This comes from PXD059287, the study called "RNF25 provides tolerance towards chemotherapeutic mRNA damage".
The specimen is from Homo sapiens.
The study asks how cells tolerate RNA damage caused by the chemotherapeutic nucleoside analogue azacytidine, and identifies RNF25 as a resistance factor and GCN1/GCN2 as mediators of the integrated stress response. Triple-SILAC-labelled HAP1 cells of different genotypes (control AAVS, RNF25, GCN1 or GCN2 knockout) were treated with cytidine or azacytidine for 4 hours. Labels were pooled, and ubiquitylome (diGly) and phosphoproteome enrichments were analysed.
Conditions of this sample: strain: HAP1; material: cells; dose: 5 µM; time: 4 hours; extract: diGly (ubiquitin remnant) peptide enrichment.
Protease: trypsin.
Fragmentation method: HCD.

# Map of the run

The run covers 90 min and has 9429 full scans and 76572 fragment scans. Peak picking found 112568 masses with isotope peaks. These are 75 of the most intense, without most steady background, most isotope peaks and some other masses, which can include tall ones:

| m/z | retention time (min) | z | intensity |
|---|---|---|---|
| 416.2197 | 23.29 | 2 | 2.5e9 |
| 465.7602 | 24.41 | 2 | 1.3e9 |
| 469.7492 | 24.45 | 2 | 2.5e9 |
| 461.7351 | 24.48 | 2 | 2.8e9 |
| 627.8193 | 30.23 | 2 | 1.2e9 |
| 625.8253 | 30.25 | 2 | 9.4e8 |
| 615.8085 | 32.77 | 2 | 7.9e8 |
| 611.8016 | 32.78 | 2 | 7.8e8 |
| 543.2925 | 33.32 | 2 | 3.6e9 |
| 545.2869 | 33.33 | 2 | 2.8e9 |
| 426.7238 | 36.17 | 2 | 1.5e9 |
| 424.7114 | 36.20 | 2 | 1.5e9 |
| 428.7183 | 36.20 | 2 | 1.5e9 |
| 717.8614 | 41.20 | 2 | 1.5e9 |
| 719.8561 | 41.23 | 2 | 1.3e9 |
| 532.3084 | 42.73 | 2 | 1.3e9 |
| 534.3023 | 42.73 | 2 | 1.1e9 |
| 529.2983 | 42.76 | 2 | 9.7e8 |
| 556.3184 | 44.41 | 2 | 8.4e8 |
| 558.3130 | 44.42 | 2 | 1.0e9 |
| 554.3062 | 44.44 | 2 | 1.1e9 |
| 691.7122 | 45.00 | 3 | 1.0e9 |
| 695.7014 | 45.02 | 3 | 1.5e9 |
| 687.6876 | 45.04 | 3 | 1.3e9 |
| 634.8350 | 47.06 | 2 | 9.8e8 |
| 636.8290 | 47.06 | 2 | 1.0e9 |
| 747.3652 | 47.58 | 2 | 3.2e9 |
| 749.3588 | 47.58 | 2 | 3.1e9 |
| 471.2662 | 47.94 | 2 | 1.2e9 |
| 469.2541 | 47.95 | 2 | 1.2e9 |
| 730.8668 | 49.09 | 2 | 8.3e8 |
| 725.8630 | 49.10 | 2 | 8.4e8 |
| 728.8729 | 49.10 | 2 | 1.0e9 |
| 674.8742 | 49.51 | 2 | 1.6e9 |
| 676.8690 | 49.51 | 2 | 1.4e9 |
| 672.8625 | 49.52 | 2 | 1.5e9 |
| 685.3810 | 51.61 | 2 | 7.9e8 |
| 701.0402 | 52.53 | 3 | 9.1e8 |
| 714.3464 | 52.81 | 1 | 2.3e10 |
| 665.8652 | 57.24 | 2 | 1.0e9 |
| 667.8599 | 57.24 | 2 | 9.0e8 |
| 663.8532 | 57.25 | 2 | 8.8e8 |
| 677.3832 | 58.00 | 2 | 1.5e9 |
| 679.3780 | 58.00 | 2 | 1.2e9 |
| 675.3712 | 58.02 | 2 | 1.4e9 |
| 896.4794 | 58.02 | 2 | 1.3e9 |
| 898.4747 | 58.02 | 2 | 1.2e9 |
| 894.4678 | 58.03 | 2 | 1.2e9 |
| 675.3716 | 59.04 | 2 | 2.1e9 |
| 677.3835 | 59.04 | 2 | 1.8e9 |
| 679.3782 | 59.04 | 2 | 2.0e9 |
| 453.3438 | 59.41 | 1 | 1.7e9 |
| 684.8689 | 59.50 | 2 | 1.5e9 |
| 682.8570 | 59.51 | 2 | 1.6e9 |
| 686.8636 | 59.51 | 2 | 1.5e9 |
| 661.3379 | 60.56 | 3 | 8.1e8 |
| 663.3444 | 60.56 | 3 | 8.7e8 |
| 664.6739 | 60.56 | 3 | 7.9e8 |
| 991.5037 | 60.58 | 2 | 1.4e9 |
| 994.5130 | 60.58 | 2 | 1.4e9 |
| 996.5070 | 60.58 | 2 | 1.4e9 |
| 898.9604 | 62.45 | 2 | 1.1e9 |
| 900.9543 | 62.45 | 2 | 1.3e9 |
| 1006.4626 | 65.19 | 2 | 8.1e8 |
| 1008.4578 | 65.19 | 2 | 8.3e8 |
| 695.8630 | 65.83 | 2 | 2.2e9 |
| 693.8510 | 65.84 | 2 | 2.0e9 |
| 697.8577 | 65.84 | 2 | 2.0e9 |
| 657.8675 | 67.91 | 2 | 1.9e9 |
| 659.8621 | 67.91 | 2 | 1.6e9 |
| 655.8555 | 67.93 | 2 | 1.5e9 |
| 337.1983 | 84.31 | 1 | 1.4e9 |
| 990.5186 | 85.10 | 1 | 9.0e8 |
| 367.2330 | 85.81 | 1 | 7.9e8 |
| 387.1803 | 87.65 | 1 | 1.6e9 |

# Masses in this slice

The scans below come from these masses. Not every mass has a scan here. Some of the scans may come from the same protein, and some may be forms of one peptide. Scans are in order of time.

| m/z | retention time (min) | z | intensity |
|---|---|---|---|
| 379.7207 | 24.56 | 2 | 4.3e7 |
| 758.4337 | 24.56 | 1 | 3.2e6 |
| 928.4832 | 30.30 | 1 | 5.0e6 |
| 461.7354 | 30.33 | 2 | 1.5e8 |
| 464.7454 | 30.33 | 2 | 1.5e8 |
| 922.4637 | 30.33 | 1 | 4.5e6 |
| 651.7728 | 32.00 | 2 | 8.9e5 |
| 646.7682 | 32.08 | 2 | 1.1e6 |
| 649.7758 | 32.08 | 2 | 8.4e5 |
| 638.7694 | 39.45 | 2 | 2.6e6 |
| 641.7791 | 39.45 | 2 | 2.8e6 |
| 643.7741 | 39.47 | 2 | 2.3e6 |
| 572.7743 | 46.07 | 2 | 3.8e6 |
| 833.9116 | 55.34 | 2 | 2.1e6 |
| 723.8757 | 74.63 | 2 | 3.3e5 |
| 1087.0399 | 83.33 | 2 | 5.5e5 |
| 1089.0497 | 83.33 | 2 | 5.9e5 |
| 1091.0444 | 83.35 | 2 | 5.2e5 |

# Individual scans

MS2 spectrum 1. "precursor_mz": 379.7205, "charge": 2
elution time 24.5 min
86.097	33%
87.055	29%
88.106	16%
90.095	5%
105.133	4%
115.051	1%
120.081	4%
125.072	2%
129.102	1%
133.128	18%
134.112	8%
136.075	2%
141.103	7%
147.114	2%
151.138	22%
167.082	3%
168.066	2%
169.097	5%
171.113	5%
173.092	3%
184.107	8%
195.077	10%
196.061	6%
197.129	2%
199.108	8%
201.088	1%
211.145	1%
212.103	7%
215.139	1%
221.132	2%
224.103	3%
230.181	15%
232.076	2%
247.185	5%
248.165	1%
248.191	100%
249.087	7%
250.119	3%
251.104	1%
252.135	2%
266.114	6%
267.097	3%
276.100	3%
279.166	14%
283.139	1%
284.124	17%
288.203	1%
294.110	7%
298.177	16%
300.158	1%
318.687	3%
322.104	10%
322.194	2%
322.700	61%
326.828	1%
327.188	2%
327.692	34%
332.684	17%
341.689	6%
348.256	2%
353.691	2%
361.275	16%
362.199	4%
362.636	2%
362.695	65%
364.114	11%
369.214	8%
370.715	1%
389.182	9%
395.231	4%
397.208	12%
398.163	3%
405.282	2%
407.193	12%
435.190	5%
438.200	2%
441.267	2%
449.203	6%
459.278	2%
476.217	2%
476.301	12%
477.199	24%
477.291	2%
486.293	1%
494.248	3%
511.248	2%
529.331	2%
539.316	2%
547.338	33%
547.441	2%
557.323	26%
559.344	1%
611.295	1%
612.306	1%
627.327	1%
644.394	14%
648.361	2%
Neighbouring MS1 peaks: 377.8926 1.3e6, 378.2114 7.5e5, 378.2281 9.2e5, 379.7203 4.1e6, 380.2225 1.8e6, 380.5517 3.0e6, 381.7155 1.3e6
Peak annotations: y1 +K[Label:2H(4)] (151.138), y2 +P (248.191), y3 +L (361.275), y4 +D (476.301), y5 +A (547.338), y6 +P (644.394), y6^2 (322.700), b2 +NP (212.103), b3 +A (283.139), b4 +D (398.163), b5 +L (511.248), y1-H2O (133.128), y1-NH3 (134.112), y2-H2O (230.181), y4-NH3 (459.278), y5-H2O (529.331), b2-NH3 (195.077), b3-NH3 (266.114), a1 (87.055), a2 (184.107), prec-H2O^2 (370.715), internal PA-CO (141.103), internal PA (169.097), internal LP (211.145), internal PAD (284.124), internal ADL (300.158), internal PADL (397.208), imm(L/I) (86.097)
Peptide matches:
* NPADLPK[Label:2H(4)], probability 99%
Protein: Elongation factor 2 (EEF2, P13639)

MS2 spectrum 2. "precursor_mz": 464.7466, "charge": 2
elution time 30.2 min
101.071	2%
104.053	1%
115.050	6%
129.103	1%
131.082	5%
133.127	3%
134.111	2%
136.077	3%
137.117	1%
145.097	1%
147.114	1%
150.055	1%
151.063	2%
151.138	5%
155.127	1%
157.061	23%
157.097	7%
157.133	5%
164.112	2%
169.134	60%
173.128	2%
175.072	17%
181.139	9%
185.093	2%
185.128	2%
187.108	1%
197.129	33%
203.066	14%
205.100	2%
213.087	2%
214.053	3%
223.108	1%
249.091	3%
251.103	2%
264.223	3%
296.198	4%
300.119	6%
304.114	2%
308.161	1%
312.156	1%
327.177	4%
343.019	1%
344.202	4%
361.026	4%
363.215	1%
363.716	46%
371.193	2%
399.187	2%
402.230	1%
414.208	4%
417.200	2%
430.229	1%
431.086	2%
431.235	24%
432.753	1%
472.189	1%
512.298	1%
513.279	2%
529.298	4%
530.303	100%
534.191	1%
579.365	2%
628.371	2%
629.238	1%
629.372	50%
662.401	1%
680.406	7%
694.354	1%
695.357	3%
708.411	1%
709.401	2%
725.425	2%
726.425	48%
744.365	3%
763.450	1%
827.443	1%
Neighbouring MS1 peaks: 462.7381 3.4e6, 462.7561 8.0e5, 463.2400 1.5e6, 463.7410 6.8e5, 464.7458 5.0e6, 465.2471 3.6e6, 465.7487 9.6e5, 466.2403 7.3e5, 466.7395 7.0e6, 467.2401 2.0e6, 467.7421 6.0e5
Peak annotations: y1 +R[Label:13C(6)] (181.139), y2 +Y (344.202), y3 +S (431.235), y4 +V (530.303), y5 +V (629.372), y6 +P (726.425), y6^2 (363.716), b2 +SD (203.066), b3 +P (300.119), b4 +V (399.187), y1-NH3 (164.112), y2-NH3 (327.177), y3-NH3 (414.208), y4-H2O (512.298), y4-NH3 (513.279), y6-H2O (708.411), y6-NH3 (709.401), a2 (175.072), a4 (371.193), internal PV-CO (169.134), internal DP-CO (185.093), internal VS (187.108), internal PV (197.129), internal DP (213.087), internal SY-CO (223.108), internal SY (251.103), internal PVV (296.198), internal DPV (312.156), imm(Y) (136.077)
Peptide matches:
* SDPVVSYR[Label:13C(6)], probability 99%
Protein: Elongation factor 2 (EEF2, P13639)

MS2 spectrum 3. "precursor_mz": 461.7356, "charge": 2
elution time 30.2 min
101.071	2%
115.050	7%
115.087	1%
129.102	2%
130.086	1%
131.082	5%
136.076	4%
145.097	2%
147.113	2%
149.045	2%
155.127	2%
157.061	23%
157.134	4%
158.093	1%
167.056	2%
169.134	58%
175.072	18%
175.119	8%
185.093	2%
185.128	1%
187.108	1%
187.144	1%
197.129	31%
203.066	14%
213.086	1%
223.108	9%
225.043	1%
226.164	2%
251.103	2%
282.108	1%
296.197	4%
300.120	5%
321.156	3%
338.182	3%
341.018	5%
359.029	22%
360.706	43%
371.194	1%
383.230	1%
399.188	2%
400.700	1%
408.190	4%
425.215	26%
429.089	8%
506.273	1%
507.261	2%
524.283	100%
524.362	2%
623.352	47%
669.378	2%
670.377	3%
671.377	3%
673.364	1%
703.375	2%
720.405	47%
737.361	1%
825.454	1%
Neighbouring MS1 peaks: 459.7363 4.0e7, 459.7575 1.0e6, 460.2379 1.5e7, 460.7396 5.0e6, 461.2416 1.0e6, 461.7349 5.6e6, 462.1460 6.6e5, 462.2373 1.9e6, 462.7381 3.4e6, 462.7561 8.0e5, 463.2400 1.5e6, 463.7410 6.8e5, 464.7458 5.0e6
Compared with scan 2, this peptide measures about 6.02 Da lighter. The peaks in common include scan 2's b2, b3 and b4. Shifted by that mass: scan 2's y1 to 175.119, y2 to 338.182, y3 to 425.215, y4 to 524.283, y5 to 623.352.
Peak annotations: y1 +R (175.119), y2 +Y (338.182), y3 +S (425.215), y4 +V (524.283), y5 +V (623.352), y6 +P (720.405), y6^2 (360.706), b2 +SD (203.066), b3 +P (300.120), b4 +V (399.188), y1-NH3 (158.093), y2-NH3 (321.156), y3-NH3 (408.190), y4-H2O (506.273), y4-NH3 (507.261), y6-NH3 (703.375), b3-H2O (282.108), a2 (175.072), a4 (371.194), internal PV-CO (169.134), internal DP-CO (185.093), internal VS (187.108), internal PV (197.129), internal DP (213.086), internal SY-CO (223.108), internal SY (251.103), internal PVV (296.197), internal PVVS (383.230), imm(Y) (136.076)
Peptide matches:
* SDPVVSYR, probability 99%
Protein: Elongation factor 2 (EEF2, P13639)

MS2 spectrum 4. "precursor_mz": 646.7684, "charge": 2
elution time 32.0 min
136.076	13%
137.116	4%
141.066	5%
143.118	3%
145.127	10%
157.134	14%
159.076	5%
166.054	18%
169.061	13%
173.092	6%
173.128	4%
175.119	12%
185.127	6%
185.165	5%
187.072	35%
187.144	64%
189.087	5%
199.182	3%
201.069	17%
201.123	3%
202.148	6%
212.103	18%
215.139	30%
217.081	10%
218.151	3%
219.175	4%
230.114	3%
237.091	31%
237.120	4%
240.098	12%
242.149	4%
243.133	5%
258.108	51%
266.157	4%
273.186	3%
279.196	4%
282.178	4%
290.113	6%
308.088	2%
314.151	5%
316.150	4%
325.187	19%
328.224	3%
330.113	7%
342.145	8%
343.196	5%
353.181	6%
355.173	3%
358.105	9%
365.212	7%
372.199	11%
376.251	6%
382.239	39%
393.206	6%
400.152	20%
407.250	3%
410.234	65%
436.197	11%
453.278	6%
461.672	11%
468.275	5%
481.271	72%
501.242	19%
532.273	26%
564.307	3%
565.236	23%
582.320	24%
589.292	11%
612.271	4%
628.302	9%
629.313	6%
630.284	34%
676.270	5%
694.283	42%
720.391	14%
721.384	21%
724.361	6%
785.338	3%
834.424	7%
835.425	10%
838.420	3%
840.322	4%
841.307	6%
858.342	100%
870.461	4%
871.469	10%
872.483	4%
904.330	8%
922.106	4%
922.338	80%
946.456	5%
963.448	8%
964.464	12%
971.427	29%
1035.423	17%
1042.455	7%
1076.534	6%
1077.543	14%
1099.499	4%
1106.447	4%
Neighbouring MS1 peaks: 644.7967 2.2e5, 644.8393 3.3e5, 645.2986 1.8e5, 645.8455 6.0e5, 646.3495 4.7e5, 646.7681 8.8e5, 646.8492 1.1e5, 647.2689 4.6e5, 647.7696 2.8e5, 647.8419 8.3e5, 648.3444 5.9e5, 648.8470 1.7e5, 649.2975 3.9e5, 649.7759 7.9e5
Peak annotations: y1 +R (175.119), y3 +NM[+15.9949] (436.197), y4 +E (565.236), y5 +E (694.283), y6 +C[+125.0477] (922.338), y6^2 (461.672), y7 +L (1035.423), b2 +EG (187.072), b3 +A (258.108), y3-CH4SO (372.199), y4-CH4SO (501.242), y5-CH4SO (630.284), y5-H2O (676.270), y6-CH4SO (858.342), y6-H2O (904.330), y7-CH4SO (971.427), y8-CH4SO (1042.455), b2-H2O (169.061), b3-H2O (240.098), b4-H2O (353.181), a2 (159.076), a3 (230.114), internal GAL (242.149)
Peptide matches:
* EGALC[+125.0477]EENM[+15.9949]R, probability 90%
Protein: Elongation factor 2 (EEF2, P13639)

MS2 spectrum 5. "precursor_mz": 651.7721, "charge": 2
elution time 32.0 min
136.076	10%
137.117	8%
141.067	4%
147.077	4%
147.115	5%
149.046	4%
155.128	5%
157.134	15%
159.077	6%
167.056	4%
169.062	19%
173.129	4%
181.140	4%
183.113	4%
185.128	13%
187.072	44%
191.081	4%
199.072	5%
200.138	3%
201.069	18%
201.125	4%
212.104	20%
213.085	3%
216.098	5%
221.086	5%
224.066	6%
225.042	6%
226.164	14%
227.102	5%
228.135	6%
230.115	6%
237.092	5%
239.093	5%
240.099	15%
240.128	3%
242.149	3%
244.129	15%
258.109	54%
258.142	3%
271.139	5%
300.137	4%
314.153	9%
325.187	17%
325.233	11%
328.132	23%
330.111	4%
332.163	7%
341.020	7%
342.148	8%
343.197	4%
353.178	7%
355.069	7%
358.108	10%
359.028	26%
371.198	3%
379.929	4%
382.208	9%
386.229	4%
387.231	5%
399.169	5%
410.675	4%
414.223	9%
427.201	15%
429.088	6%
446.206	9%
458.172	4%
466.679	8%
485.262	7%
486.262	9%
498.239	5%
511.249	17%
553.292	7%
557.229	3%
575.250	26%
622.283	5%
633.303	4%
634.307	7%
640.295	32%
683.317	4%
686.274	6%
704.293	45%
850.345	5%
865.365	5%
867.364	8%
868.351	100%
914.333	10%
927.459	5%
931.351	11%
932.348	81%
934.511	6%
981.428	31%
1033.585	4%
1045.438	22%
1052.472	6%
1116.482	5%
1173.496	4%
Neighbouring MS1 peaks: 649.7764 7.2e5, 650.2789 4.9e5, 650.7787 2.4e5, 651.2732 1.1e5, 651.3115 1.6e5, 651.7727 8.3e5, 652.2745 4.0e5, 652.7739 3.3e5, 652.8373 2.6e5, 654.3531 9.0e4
Relative to scan 4, the neutral mass is about 10.01 Da heavier. Recurring here: scan 4's b2 and b3. Moved by the same mass: scan 4's y1 to 185.128, y3 to 446.206, y4 to 575.250, y5 to 704.293, y6 to 932.348.
Peak annotations: y1 +R[+10.0083] (185.128), y2 +M[+15.9949] (332.163), y3 +N (446.206), y4 +E (575.250), y5 +E (704.293), y6 +C[+125.0477] (932.348), y6^2 (466.679), y7 +L (1045.438), y8 +A (1116.482), y9 +G (1173.496), b2 +EG (187.072), b3 +A (258.109), b4 +L (371.198), y2-H2O (314.153), y3-CH4SO (382.208), y4-CH4SO (511.249), y5-CH4SO (640.295), y5-H2O (686.274), y6-CH4SO (868.351), y6-H2O (914.333), y6-NH3^2 (458.172), y8-CH4SO (1052.472), b2-H2O (169.062), b3-H2O (240.099), b4-H2O (353.178), a2 (159.077), a3 (230.115), a4 (343.197), internal GAL (242.149)
Peptide matches:
* EGALC[+125.0477]EENM[+15.9949]R[+10.0083], probability 90%
Protein: Elongation factor 2 (EEF2, P13639)

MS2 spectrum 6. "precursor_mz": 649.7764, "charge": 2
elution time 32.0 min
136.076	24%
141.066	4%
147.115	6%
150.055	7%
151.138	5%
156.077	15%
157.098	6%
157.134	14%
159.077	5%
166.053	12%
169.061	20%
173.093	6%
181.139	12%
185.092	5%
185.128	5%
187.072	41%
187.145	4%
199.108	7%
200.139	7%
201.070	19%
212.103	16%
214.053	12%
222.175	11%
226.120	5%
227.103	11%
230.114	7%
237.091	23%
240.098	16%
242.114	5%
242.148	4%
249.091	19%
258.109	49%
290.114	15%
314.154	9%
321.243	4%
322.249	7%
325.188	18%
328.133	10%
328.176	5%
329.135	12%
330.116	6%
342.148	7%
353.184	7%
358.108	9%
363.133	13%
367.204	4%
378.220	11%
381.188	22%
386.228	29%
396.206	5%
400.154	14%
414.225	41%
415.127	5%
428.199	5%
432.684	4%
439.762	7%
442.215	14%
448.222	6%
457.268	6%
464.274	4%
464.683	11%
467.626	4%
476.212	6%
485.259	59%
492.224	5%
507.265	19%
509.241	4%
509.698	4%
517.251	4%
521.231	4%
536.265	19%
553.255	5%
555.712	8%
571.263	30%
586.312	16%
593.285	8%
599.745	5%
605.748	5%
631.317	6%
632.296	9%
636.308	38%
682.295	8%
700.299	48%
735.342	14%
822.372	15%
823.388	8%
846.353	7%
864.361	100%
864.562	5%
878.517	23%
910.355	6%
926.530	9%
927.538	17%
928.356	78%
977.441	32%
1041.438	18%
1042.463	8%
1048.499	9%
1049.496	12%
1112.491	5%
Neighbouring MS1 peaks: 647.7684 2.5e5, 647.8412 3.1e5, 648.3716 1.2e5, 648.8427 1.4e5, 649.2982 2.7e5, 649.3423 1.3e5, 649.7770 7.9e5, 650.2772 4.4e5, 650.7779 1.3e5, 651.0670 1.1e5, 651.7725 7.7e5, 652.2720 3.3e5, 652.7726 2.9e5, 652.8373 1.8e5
Relative to scan 4, this peptide measures about 6.02 Da heavier. Recurring here: scan 4's b2 and b3. Moved by the same mass: that scan's y1 to 181.139, y3 to 442.215, y4 to 571.263, y5 to 700.299, y6 to 928.356.
Peak annotations: y1 +R[+6.0201] (181.139), y2 +M[+15.9949] (328.176), y3 +N (442.215), y4 +E (571.263), y5 +E (700.299), y6 +C[+125.0477] (928.356), y6^2 (464.683), y7 +L (1041.438), y7^2 (521.231), y8 +A (1112.491), b2 +EG (187.072), b3 +A (258.109), y3-CH4SO (378.220), y4-CH4SO (507.265), y4-H2O (553.255), y5-CH4SO (636.308), y5-H2O (682.295), y5-NH3^2 (342.148), y6-CH4SO (864.361), y6-H2O (910.355), y6-CH4SO^2 (432.684), y7-CH4SO (977.441), b2-H2O (169.061), b3-H2O (240.098), b4-H2O (353.184), a2 (159.077), a3 (230.114), internal GAL (242.148)
Peptide matches:
* EGALC[+125.0477]EENM[+15.9949]R[+6.0201], probability 90%
Protein: Elongation factor 2 (EEF2, P13639)

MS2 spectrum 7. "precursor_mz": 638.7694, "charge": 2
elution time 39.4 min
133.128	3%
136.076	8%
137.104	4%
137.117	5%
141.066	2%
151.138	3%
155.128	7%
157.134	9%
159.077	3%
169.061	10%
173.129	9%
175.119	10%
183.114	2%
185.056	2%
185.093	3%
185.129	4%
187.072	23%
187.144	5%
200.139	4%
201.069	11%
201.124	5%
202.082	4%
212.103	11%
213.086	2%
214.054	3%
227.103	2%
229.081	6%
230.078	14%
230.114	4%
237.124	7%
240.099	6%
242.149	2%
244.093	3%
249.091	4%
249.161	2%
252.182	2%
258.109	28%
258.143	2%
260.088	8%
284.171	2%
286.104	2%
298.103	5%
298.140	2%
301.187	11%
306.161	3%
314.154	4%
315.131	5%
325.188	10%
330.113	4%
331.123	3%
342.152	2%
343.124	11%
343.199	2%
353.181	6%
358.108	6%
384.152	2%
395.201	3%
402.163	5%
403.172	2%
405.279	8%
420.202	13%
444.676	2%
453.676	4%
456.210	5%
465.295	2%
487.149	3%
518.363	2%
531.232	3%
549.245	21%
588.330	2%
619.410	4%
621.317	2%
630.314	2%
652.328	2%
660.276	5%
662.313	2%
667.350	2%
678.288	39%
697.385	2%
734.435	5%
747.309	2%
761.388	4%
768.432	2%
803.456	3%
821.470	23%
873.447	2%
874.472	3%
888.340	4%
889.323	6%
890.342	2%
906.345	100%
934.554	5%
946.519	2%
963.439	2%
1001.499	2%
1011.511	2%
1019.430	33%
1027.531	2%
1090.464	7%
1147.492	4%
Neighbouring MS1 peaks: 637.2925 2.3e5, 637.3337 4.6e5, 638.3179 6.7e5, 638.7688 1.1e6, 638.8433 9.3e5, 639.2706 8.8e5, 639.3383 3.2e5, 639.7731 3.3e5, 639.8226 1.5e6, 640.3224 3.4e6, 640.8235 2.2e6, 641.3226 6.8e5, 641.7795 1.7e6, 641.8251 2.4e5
Against scan 4, this peptide measures about 16.00 Da lighter. The peaks in common include that scan's b2, b3 and y1. Shifted by that mass, divided by the ion's charge: scan 4's y3 to 420.202, y4 to 549.245, y5 to 678.288, y6 to 906.345, y6^2 to 453.676.
Peak annotations: y1 +R (175.119), y2 +M (306.161), y3 +N (420.202), y4 +E (549.245), y5 +E (678.288), y6 +C[+125.0477] (906.345), y6^2 (453.676), y7 +L (1019.430), y8 +A (1090.464), y9 +G (1147.492), b2 +EG (187.072), b3 +A (258.109), y3-NH3 (403.172), y4-H2O (531.232), y5-H2O (660.276), y6-H2O (888.340), y6-NH3 (889.323), y6-H2O^2 (444.676), b2-H2O (169.061), b3-H2O (240.099), b4-H2O (353.181), a2 (159.077), a3 (230.114), internal AL-CO (157.134), internal AL (185.129), internal GAL (242.149), internal EN (244.093), internal C[+125.0477]E-CO (330.113), internal C[+125.0477]E (358.108), internal C[+125.0477]EE (487.149)
Peptide matches:
* EGALC[+125.0477]EENMR, probability 90%
Protein: Elongation factor 2 (EEF2, P13639)

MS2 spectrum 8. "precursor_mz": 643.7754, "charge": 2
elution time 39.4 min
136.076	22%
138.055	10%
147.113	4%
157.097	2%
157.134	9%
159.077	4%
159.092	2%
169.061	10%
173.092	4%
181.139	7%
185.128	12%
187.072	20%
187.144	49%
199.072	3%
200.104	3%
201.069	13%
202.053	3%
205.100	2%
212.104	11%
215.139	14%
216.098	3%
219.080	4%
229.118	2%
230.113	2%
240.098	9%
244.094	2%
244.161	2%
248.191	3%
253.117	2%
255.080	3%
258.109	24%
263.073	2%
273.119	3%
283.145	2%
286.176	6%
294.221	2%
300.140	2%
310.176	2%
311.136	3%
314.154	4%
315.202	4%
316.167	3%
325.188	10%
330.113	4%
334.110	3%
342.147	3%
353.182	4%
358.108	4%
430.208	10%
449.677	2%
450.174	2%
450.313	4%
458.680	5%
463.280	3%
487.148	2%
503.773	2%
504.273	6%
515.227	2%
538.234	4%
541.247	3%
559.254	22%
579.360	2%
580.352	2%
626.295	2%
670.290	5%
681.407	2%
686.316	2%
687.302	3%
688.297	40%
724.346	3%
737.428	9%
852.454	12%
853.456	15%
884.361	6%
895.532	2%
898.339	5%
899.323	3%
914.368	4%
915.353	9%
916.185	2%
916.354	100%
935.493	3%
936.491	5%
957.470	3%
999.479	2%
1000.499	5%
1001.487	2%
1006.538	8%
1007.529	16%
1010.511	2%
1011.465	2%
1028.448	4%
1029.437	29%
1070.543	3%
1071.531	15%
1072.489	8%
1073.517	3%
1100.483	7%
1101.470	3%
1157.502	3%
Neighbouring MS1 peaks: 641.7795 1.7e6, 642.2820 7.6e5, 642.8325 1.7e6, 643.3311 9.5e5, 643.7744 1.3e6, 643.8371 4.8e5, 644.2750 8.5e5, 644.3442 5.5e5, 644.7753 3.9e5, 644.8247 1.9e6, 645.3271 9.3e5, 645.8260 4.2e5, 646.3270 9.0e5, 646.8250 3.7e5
Compared with scan 7, the neutral mass is about 10.01 Da heavier. Shared peaks include that scan's b2 and b3. Shifted by that mass: scan 7's y1 to 185.128, y2 to 316.167, y3 to 430.208, y4 to 559.254, y5 to 688.297.
Peak annotations: y1 +R[+10.0083] (185.128), y2 +M (316.167), y3 +N (430.208), y4 +E (559.254), y5 +E (688.297), y6 +C[+125.0477] (916.354), y6^2 (458.680), y7 +L (1029.437), y7^2 (515.227), y8 +A (1100.483), y9 +G (1157.502), b2 +EG (187.072), b3 +A (258.109), y4-H2O (541.247), y5-H2O (670.290), y6-H2O (898.339), y6-NH3 (899.323), y6-H2O^2 (449.677), b2-H2O (169.061), b3-H2O (240.098), b4-H2O (353.182), a2 (159.077), a3 (230.113), internal EN-CO (216.098), internal EN (244.094), internal LC[+125.0477]-CO (314.154), internal C[+125.0477]E-CO (330.113), internal LC[+125.0477] (342.147), internal C[+125.0477]E (358.108), internal C[+125.0477]EE (487.148), y6-H2O^2+i (450.174)
Peptide matches:
* EGALC[+125.0477]EENMR[+10.0083], probability 90%
Protein: Elongation factor 2 (EEF2, P13639)

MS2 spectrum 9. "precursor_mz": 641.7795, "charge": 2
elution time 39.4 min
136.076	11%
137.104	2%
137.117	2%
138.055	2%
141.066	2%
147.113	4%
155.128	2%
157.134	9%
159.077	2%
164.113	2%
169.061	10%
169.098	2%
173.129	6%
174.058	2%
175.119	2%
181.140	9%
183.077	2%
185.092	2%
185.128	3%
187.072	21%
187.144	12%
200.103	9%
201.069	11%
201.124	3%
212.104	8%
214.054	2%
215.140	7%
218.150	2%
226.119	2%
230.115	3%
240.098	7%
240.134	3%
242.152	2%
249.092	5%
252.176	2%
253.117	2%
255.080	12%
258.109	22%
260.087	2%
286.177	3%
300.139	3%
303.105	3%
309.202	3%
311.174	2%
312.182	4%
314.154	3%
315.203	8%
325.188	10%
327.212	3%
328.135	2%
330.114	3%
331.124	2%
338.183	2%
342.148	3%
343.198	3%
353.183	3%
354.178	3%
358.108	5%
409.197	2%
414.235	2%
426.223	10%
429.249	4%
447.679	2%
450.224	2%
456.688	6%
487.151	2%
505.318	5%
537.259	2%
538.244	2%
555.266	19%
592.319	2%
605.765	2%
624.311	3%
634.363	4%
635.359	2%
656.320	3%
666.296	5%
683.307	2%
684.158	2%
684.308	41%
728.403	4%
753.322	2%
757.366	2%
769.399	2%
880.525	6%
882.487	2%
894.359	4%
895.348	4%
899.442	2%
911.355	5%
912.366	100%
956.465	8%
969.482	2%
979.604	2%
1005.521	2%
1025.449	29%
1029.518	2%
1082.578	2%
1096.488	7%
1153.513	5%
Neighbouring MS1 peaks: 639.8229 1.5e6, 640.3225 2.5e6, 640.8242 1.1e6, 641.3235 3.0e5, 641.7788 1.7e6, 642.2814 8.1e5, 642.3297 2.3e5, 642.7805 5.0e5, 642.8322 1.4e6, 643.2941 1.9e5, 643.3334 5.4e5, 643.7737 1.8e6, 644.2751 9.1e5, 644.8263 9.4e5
Against scan 7, the neutral mass is about 6.02 Da heavier. Shared peaks include that scan's b2 and b3. Shifted by that mass: scan 7's y1 to 181.140, y2 to 312.182, y3 to 426.223, y4 to 555.266, y5 to 684.308.
Peak annotations: y1 +R[+6.0201] (181.140), y2 +M (312.182), y3 +N (426.223), y4 +E (555.266), y5 +E (684.308), y6 +C[+125.0477] (912.366), y6^2 (456.688), y7 +L (1025.449), y8 +A (1096.488), y9 +G (1153.513), b2 +EG (187.072), b3 +A (258.109), y1-NH3 (164.113), y3-NH3 (409.197), y4-H2O (537.259), y4-NH3 (538.244), y5-H2O (666.296), y6-H2O (894.359), y6-NH3 (895.348), y6-H2O^2 (447.679), b2-H2O (169.061), b3-H2O (240.098), b4-H2O (353.183), a2 (159.077), a3 (230.115), internal AL-CO (157.134), internal AL (185.128), internal GAL (242.152), internal LC[+125.0477]-CO (314.154), internal C[+125.0477]E-CO (330.114), internal LC[+125.0477] (342.148), internal C[+125.0477]E (358.108), internal C[+125.0477]EE (487.151)
Peptide matches:
* EGALC[+125.0477]EENMR[+6.0201], probability 90%
Protein: Elongation factor 2 (EEF2, P13639)

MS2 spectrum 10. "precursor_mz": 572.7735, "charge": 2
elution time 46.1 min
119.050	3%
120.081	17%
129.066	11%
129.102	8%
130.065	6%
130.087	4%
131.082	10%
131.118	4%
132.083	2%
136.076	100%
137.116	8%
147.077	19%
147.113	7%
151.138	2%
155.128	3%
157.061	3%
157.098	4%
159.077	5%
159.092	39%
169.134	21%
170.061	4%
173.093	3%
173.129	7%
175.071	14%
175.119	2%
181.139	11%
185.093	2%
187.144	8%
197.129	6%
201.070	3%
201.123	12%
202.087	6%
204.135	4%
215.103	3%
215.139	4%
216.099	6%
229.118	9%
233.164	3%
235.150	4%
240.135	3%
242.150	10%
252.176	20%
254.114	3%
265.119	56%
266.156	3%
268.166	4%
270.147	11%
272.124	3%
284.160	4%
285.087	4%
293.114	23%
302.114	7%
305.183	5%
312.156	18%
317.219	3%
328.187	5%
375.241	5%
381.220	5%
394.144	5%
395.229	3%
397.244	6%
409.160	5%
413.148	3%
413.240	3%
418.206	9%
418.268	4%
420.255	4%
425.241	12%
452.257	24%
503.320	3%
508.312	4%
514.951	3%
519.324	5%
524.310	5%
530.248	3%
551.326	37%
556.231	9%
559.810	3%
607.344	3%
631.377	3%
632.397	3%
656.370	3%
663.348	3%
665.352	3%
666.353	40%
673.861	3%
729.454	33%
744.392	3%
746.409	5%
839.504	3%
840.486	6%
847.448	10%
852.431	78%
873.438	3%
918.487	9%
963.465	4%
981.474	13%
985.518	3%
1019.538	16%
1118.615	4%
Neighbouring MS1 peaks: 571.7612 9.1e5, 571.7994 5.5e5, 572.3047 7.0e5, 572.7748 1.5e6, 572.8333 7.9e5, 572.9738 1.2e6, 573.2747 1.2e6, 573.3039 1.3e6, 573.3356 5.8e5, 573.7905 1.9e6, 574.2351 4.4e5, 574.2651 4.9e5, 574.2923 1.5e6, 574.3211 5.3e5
Peak annotations: y1 +R[Label:13C(6)] (181.139), y2 +A (252.176), y3 +E (381.220), y4 +A (452.257), y5 +V (551.326), y6 +D (666.353), y7 +W (852.431), y8 +E (981.474), b2 +YE (293.114), y2-NH3 (235.150), y7-NH3^2 (418.206), y8-H2O (963.465), a2 (265.119), internal DV (215.103), internal AEA-H2O (254.114), internal AEA (272.124), internal WD (302.114), imm(Y) (136.076), imm(W) (159.092)
Peptide matches:
* YEWDVAEAR[Label:13C(6)], probability 99%
Protein: Elongation factor 2 (EEF2, P13639)

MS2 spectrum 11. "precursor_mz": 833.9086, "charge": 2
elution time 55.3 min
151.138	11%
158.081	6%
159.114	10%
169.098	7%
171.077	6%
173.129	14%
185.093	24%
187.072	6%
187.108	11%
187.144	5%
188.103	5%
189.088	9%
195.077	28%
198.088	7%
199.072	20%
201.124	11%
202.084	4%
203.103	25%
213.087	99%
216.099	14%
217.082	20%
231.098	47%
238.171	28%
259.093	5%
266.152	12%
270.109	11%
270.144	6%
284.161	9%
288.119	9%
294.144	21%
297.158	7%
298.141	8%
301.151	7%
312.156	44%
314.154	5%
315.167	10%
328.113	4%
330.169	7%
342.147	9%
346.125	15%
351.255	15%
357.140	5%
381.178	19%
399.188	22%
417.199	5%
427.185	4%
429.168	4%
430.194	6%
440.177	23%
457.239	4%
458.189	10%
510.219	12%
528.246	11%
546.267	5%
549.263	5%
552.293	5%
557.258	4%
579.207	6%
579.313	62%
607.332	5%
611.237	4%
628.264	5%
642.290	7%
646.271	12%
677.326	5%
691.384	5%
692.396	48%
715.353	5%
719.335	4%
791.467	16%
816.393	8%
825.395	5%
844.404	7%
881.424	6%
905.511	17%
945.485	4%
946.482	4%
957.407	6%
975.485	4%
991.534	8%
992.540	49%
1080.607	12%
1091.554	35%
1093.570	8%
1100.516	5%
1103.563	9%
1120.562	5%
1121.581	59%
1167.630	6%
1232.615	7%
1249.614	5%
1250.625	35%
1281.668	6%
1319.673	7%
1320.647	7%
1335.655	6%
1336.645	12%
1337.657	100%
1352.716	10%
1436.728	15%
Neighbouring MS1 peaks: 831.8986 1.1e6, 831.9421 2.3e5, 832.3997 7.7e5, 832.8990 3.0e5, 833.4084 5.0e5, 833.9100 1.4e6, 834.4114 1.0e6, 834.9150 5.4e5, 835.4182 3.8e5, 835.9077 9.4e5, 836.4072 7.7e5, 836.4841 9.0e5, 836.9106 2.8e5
Peak annotations: y1 +K[+4.0251] (151.138), y2 +S (238.171), y3 +L (351.255), y4 +C[+125.0477] (579.313), y5 +L (692.396), y6 +V (791.467), y7 +N (905.511), y8 +S (992.540), y9 +E (1121.581), y10 +E (1250.625), y11 +S (1337.657), y12 +V (1436.728), b2 +ET (231.098), b3 +V (330.169), b4 +S (417.199), y9-H2O (1103.563), y9-H2O^2 (552.293), y10-H2O (1232.615), b2-H2O (213.087), b3-H2O (312.156), b4-H2O (399.188), a2 (203.103), prec-NH3^2 (825.395), internal VS-CO (159.114), internal VS-H2O (169.098), internal TV-CO (173.129), internal VS (187.108), internal SE-CO (189.088), internal SE-H2O (199.072), internal TV (201.124), internal SN (202.084), internal SE (217.082), internal EE (259.093), internal SNV (301.151), internal LC[+125.0477]-CO (314.154), internal SEE-H2O (328.113), internal LC[+125.0477] (342.147), internal SEE (346.125), internal ESNV (430.194)
Peptide matches:
* ETVSEESNVLC[+125.0477]LSK[+4.0251], probability 90%
Protein: Elongation factor 2 (EEF2, P13639)

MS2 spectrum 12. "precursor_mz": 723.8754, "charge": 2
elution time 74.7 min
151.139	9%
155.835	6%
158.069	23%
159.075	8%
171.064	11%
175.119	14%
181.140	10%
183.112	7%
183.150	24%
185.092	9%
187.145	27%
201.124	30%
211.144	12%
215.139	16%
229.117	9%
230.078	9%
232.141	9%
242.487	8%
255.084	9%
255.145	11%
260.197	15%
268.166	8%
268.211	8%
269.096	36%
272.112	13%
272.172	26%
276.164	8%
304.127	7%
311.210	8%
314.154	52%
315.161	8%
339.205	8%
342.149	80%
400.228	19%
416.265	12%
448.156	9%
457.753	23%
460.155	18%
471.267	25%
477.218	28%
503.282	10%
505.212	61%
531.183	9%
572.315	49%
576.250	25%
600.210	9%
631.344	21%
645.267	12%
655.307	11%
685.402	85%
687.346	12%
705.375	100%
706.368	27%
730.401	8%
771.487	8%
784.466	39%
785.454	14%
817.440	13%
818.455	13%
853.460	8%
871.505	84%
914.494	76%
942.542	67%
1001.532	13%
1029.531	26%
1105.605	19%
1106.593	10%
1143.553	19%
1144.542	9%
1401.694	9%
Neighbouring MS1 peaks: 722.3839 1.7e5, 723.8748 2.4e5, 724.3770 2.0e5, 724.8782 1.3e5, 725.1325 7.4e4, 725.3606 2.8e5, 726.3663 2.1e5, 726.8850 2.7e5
Peak annotations: y1 +R (175.119), y2 +P (272.172), y3 +Q (400.228), y4 +A (471.267), y5 +T (572.315), y6 +L (685.402), y7 +V (784.466), y8 +S (871.505), y9 +A (942.542), y10 +Y (1105.605), b2 +C[+125.0477]L (342.149), b3 +Y (505.212), b4 +A (576.250), y2-NH3 (255.145), b5-H2O (645.267), a2 (314.154), a3 (477.218), internal AS (159.075), internal LT-CO (187.145), internal LT (215.139)
Peptide matches:
* C[+125.0477]LYASVLTAQPR, probability 90%
Protein: Elongation factor 2 (EEF2, P13639)

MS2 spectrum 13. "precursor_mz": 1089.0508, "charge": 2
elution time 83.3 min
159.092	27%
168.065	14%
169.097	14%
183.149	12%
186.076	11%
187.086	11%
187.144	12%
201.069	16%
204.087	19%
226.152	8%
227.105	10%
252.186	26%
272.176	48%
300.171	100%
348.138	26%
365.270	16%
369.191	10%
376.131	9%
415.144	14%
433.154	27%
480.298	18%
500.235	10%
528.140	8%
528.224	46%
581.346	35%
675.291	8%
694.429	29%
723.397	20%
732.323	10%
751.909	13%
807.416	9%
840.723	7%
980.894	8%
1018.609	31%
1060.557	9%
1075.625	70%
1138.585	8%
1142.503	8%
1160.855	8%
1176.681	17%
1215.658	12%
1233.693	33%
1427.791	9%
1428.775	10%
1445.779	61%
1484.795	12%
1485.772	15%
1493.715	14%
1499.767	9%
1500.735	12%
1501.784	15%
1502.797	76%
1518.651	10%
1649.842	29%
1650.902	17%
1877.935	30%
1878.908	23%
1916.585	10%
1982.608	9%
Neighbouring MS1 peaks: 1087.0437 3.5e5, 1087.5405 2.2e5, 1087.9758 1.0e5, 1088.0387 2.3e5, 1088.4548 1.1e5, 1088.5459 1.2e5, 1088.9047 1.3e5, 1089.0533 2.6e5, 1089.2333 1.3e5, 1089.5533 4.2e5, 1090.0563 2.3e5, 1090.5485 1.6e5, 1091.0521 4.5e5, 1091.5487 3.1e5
Peak annotations: y2 +TK[+4.0251] (252.186), y3 +I (365.270), y4 +D (480.298), y5 +T (581.346), y6 +L (694.429), y9 +PNI (1018.609), y10 +G (1075.625), y11 +T (1176.681), y12 +G (1233.693), y14 +PD (1445.779), y14^2 (723.397), y15 +G (1502.797), y15^2 (751.909), y16 +F (1649.842), y17 +C[+125.0477] (1877.935), b2 +IW (300.171), b3 +C[+125.0477] (528.224), b4 +F (675.291), b5 +G (732.323), y14-H2O (1427.791), y14-NH3 (1428.775), y15-H2O (1484.795), y15-NH3 (1485.772), a2 (272.176), a3 (500.235), internal C[+125.0477]F-CO (348.138), internal C[+125.0477]F (376.131), internal WC[+125.0477] (415.144), internal C[+125.0477]FG (433.154), imm(W) (159.092)
Peptide matches:
* IWC[+125.0477]FGPDGTGPNILTDITK[+4.0251], probability 90%
Protein: Elongation factor 2 (EEF2, P13639)

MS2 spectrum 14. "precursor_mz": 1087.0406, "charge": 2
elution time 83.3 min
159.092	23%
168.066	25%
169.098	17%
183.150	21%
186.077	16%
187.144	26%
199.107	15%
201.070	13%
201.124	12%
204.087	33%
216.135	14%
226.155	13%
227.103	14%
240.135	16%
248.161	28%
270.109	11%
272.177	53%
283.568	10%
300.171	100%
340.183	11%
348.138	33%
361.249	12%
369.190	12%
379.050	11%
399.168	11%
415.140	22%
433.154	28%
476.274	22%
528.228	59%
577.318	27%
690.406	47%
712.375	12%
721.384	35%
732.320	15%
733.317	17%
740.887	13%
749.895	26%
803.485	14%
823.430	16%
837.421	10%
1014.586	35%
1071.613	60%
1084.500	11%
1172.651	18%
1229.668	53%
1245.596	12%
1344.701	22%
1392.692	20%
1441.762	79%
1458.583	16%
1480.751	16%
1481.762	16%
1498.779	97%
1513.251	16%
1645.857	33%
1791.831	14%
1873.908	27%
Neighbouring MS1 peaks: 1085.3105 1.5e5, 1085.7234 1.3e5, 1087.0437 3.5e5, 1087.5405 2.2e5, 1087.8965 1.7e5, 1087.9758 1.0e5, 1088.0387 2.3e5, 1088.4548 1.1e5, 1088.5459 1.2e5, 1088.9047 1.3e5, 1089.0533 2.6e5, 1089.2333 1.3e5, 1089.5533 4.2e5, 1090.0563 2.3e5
Relative to scan 13, the neutral mass is about 4.02 Da lighter. Shared peaks include scan 13's b2, b3 and b5. Moved by the same mass: scan 13's y2 to 248.161, y3 to 361.249, y4 to 476.274, y5 to 577.318, y6 to 690.406.
Peak annotations: y2 +TK (248.161), y3 +I (361.249), y4 +D (476.274), y5 +T (577.318), y6 +L (690.406), y7 +I (803.485), y9 +PN (1014.586), y10 +G (1071.613), y11 +T (1172.651), y12 +G (1229.668), y13 +D (1344.701), y14 +P (1441.762), y14^2 (721.384), y15 +G (1498.779), y15^2 (749.895), y16 +F (1645.857), y16^2 (823.430), y17 +C[+125.0477] (1873.908), b2 +IW (300.171), b3 +C[+125.0477] (528.228), b5 +FG (732.320), y14-H2O^2 (712.375), y15-H2O (1480.751), y15-NH3 (1481.762), y15-H2O^2 (740.887), a2 (272.177), internal GPD (270.109), internal C[+125.0477]FG (433.154), imm(W) (159.092)
Peptide matches:
* IWC[+125.0477]FGPDGTGPNILTDITK, probability 90%
Protein: Elongation factor 2 (EEF2, P13639)

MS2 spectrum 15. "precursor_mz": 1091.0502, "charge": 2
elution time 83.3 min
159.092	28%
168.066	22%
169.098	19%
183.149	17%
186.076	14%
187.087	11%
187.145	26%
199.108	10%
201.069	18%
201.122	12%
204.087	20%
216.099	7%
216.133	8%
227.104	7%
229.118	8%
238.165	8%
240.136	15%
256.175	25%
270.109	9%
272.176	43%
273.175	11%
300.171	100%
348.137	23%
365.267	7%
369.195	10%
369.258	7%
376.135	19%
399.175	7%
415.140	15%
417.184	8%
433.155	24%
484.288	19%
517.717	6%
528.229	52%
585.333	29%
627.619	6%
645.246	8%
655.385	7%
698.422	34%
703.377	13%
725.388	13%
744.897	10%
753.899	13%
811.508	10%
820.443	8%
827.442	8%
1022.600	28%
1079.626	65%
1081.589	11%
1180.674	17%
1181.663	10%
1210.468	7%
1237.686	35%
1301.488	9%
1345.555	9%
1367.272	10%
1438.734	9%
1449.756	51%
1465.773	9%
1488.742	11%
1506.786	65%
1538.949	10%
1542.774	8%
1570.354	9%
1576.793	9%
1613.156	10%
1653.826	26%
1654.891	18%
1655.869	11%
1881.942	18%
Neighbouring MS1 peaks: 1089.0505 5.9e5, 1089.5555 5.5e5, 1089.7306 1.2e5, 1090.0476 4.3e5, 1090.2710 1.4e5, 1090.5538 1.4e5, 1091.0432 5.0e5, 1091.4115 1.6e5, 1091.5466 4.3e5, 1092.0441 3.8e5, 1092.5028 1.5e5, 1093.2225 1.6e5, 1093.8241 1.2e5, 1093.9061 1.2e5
Relative to scan 14, this peptide measures about 8.02 Da heavier. Recurring here: scan 14's b2 and b3. Moved by the same mass: that scan's y2 to 256.175, y3 to 369.258, y4 to 484.288, y5 to 585.333, y6 to 698.422.
Peak annotations: y2 +TK[+8.0142] (256.175), y3 +I (369.258), y4 +D (484.288), y5 +T (585.333), y6 +L (698.422), y7 +I (811.508), y9 +PN (1022.600), y10 +G (1079.626), y11 +T (1180.674), y12 +G (1237.686), y14 +PD (1449.756), y14^2 (725.388), y15 +G (1506.786), y15^2 (753.899), y16^2 +F (827.442), y17 +C[+125.0477] (1881.942), b2 +IW (300.171), b3 +C[+125.0477] (528.229), y2-H2O (238.165), y15-H2O^2 (744.897), a2 (272.176), internal DI-CO (201.122), internal GTG (216.099), internal DI (229.118), internal GPD (270.109), internal C[+125.0477]F-CO (348.137), internal C[+125.0477]F (376.135), internal C[+125.0477]FG (433.155), imm(W) (159.092)
Peptide matches:
* IWC[+125.0477]FGPDGTGPNILTDITK[+8.0142], probability 90%
Protein: Elongation factor 2 (EEF2, P13639)

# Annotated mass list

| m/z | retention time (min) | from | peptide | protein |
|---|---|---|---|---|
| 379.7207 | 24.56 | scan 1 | NPADLPK[Label:2H(4)] | EEF2 |
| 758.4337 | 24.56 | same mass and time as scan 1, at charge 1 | NPADLPK[Label:2H(4)] | EEF2 |
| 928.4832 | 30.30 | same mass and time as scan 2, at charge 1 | SDPVVSYR[Label:13C(6)] | EEF2 |
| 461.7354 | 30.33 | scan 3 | SDPVVSYR | EEF2 |
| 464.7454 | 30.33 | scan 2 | SDPVVSYR[Label:13C(6)] | EEF2 |
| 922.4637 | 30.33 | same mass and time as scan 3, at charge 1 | SDPVVSYR | EEF2 |
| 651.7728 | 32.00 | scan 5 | EGALC[+125.0477]EENM[+15.9949]R[+10.0083] | EEF2 |
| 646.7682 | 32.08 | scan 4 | EGALC[+125.0477]EENM[+15.9949]R | EEF2 |
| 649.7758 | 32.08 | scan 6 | EGALC[+125.0477]EENM[+15.9949]R[+6.0201] | EEF2 |
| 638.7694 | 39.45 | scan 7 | EGALC[+125.0477]EENMR | EEF2 |
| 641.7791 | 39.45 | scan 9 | EGALC[+125.0477]EENMR[+6.0201] | EEF2 |
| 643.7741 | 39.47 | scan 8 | EGALC[+125.0477]EENMR[+10.0083] | EEF2 |
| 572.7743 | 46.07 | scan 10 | YEWDVAEAR[Label:13C(6)] | EEF2 |
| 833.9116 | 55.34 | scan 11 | ETVSEESNVLC[+125.0477]LSK[+4.0251] | EEF2 |
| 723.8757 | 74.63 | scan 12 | C[+125.0477]LYASVLTAQPR | EEF2 |
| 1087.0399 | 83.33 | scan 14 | IWC[+125.0477]FGPDGTGPNILTDITK | EEF2 |
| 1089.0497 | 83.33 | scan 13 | IWC[+125.0477]FGPDGTGPNILTDITK[+4.0251] | EEF2 |
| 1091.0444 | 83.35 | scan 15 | IWC[+125.0477]FGPDGTGPNILTDITK[+8.0142] | EEF2 |

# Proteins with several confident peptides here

- Scans 1, 2, 3, 4, 5, 6, 7, 8, 9, 10, 11, 12, 13, 14 and 15: 7 peptides of Elongation factor 2 (EEF2, P13639). These scans cover residues 513-519, 573-594, 639-647, 649-667, 689-698 and 728-739 of its 858 residues.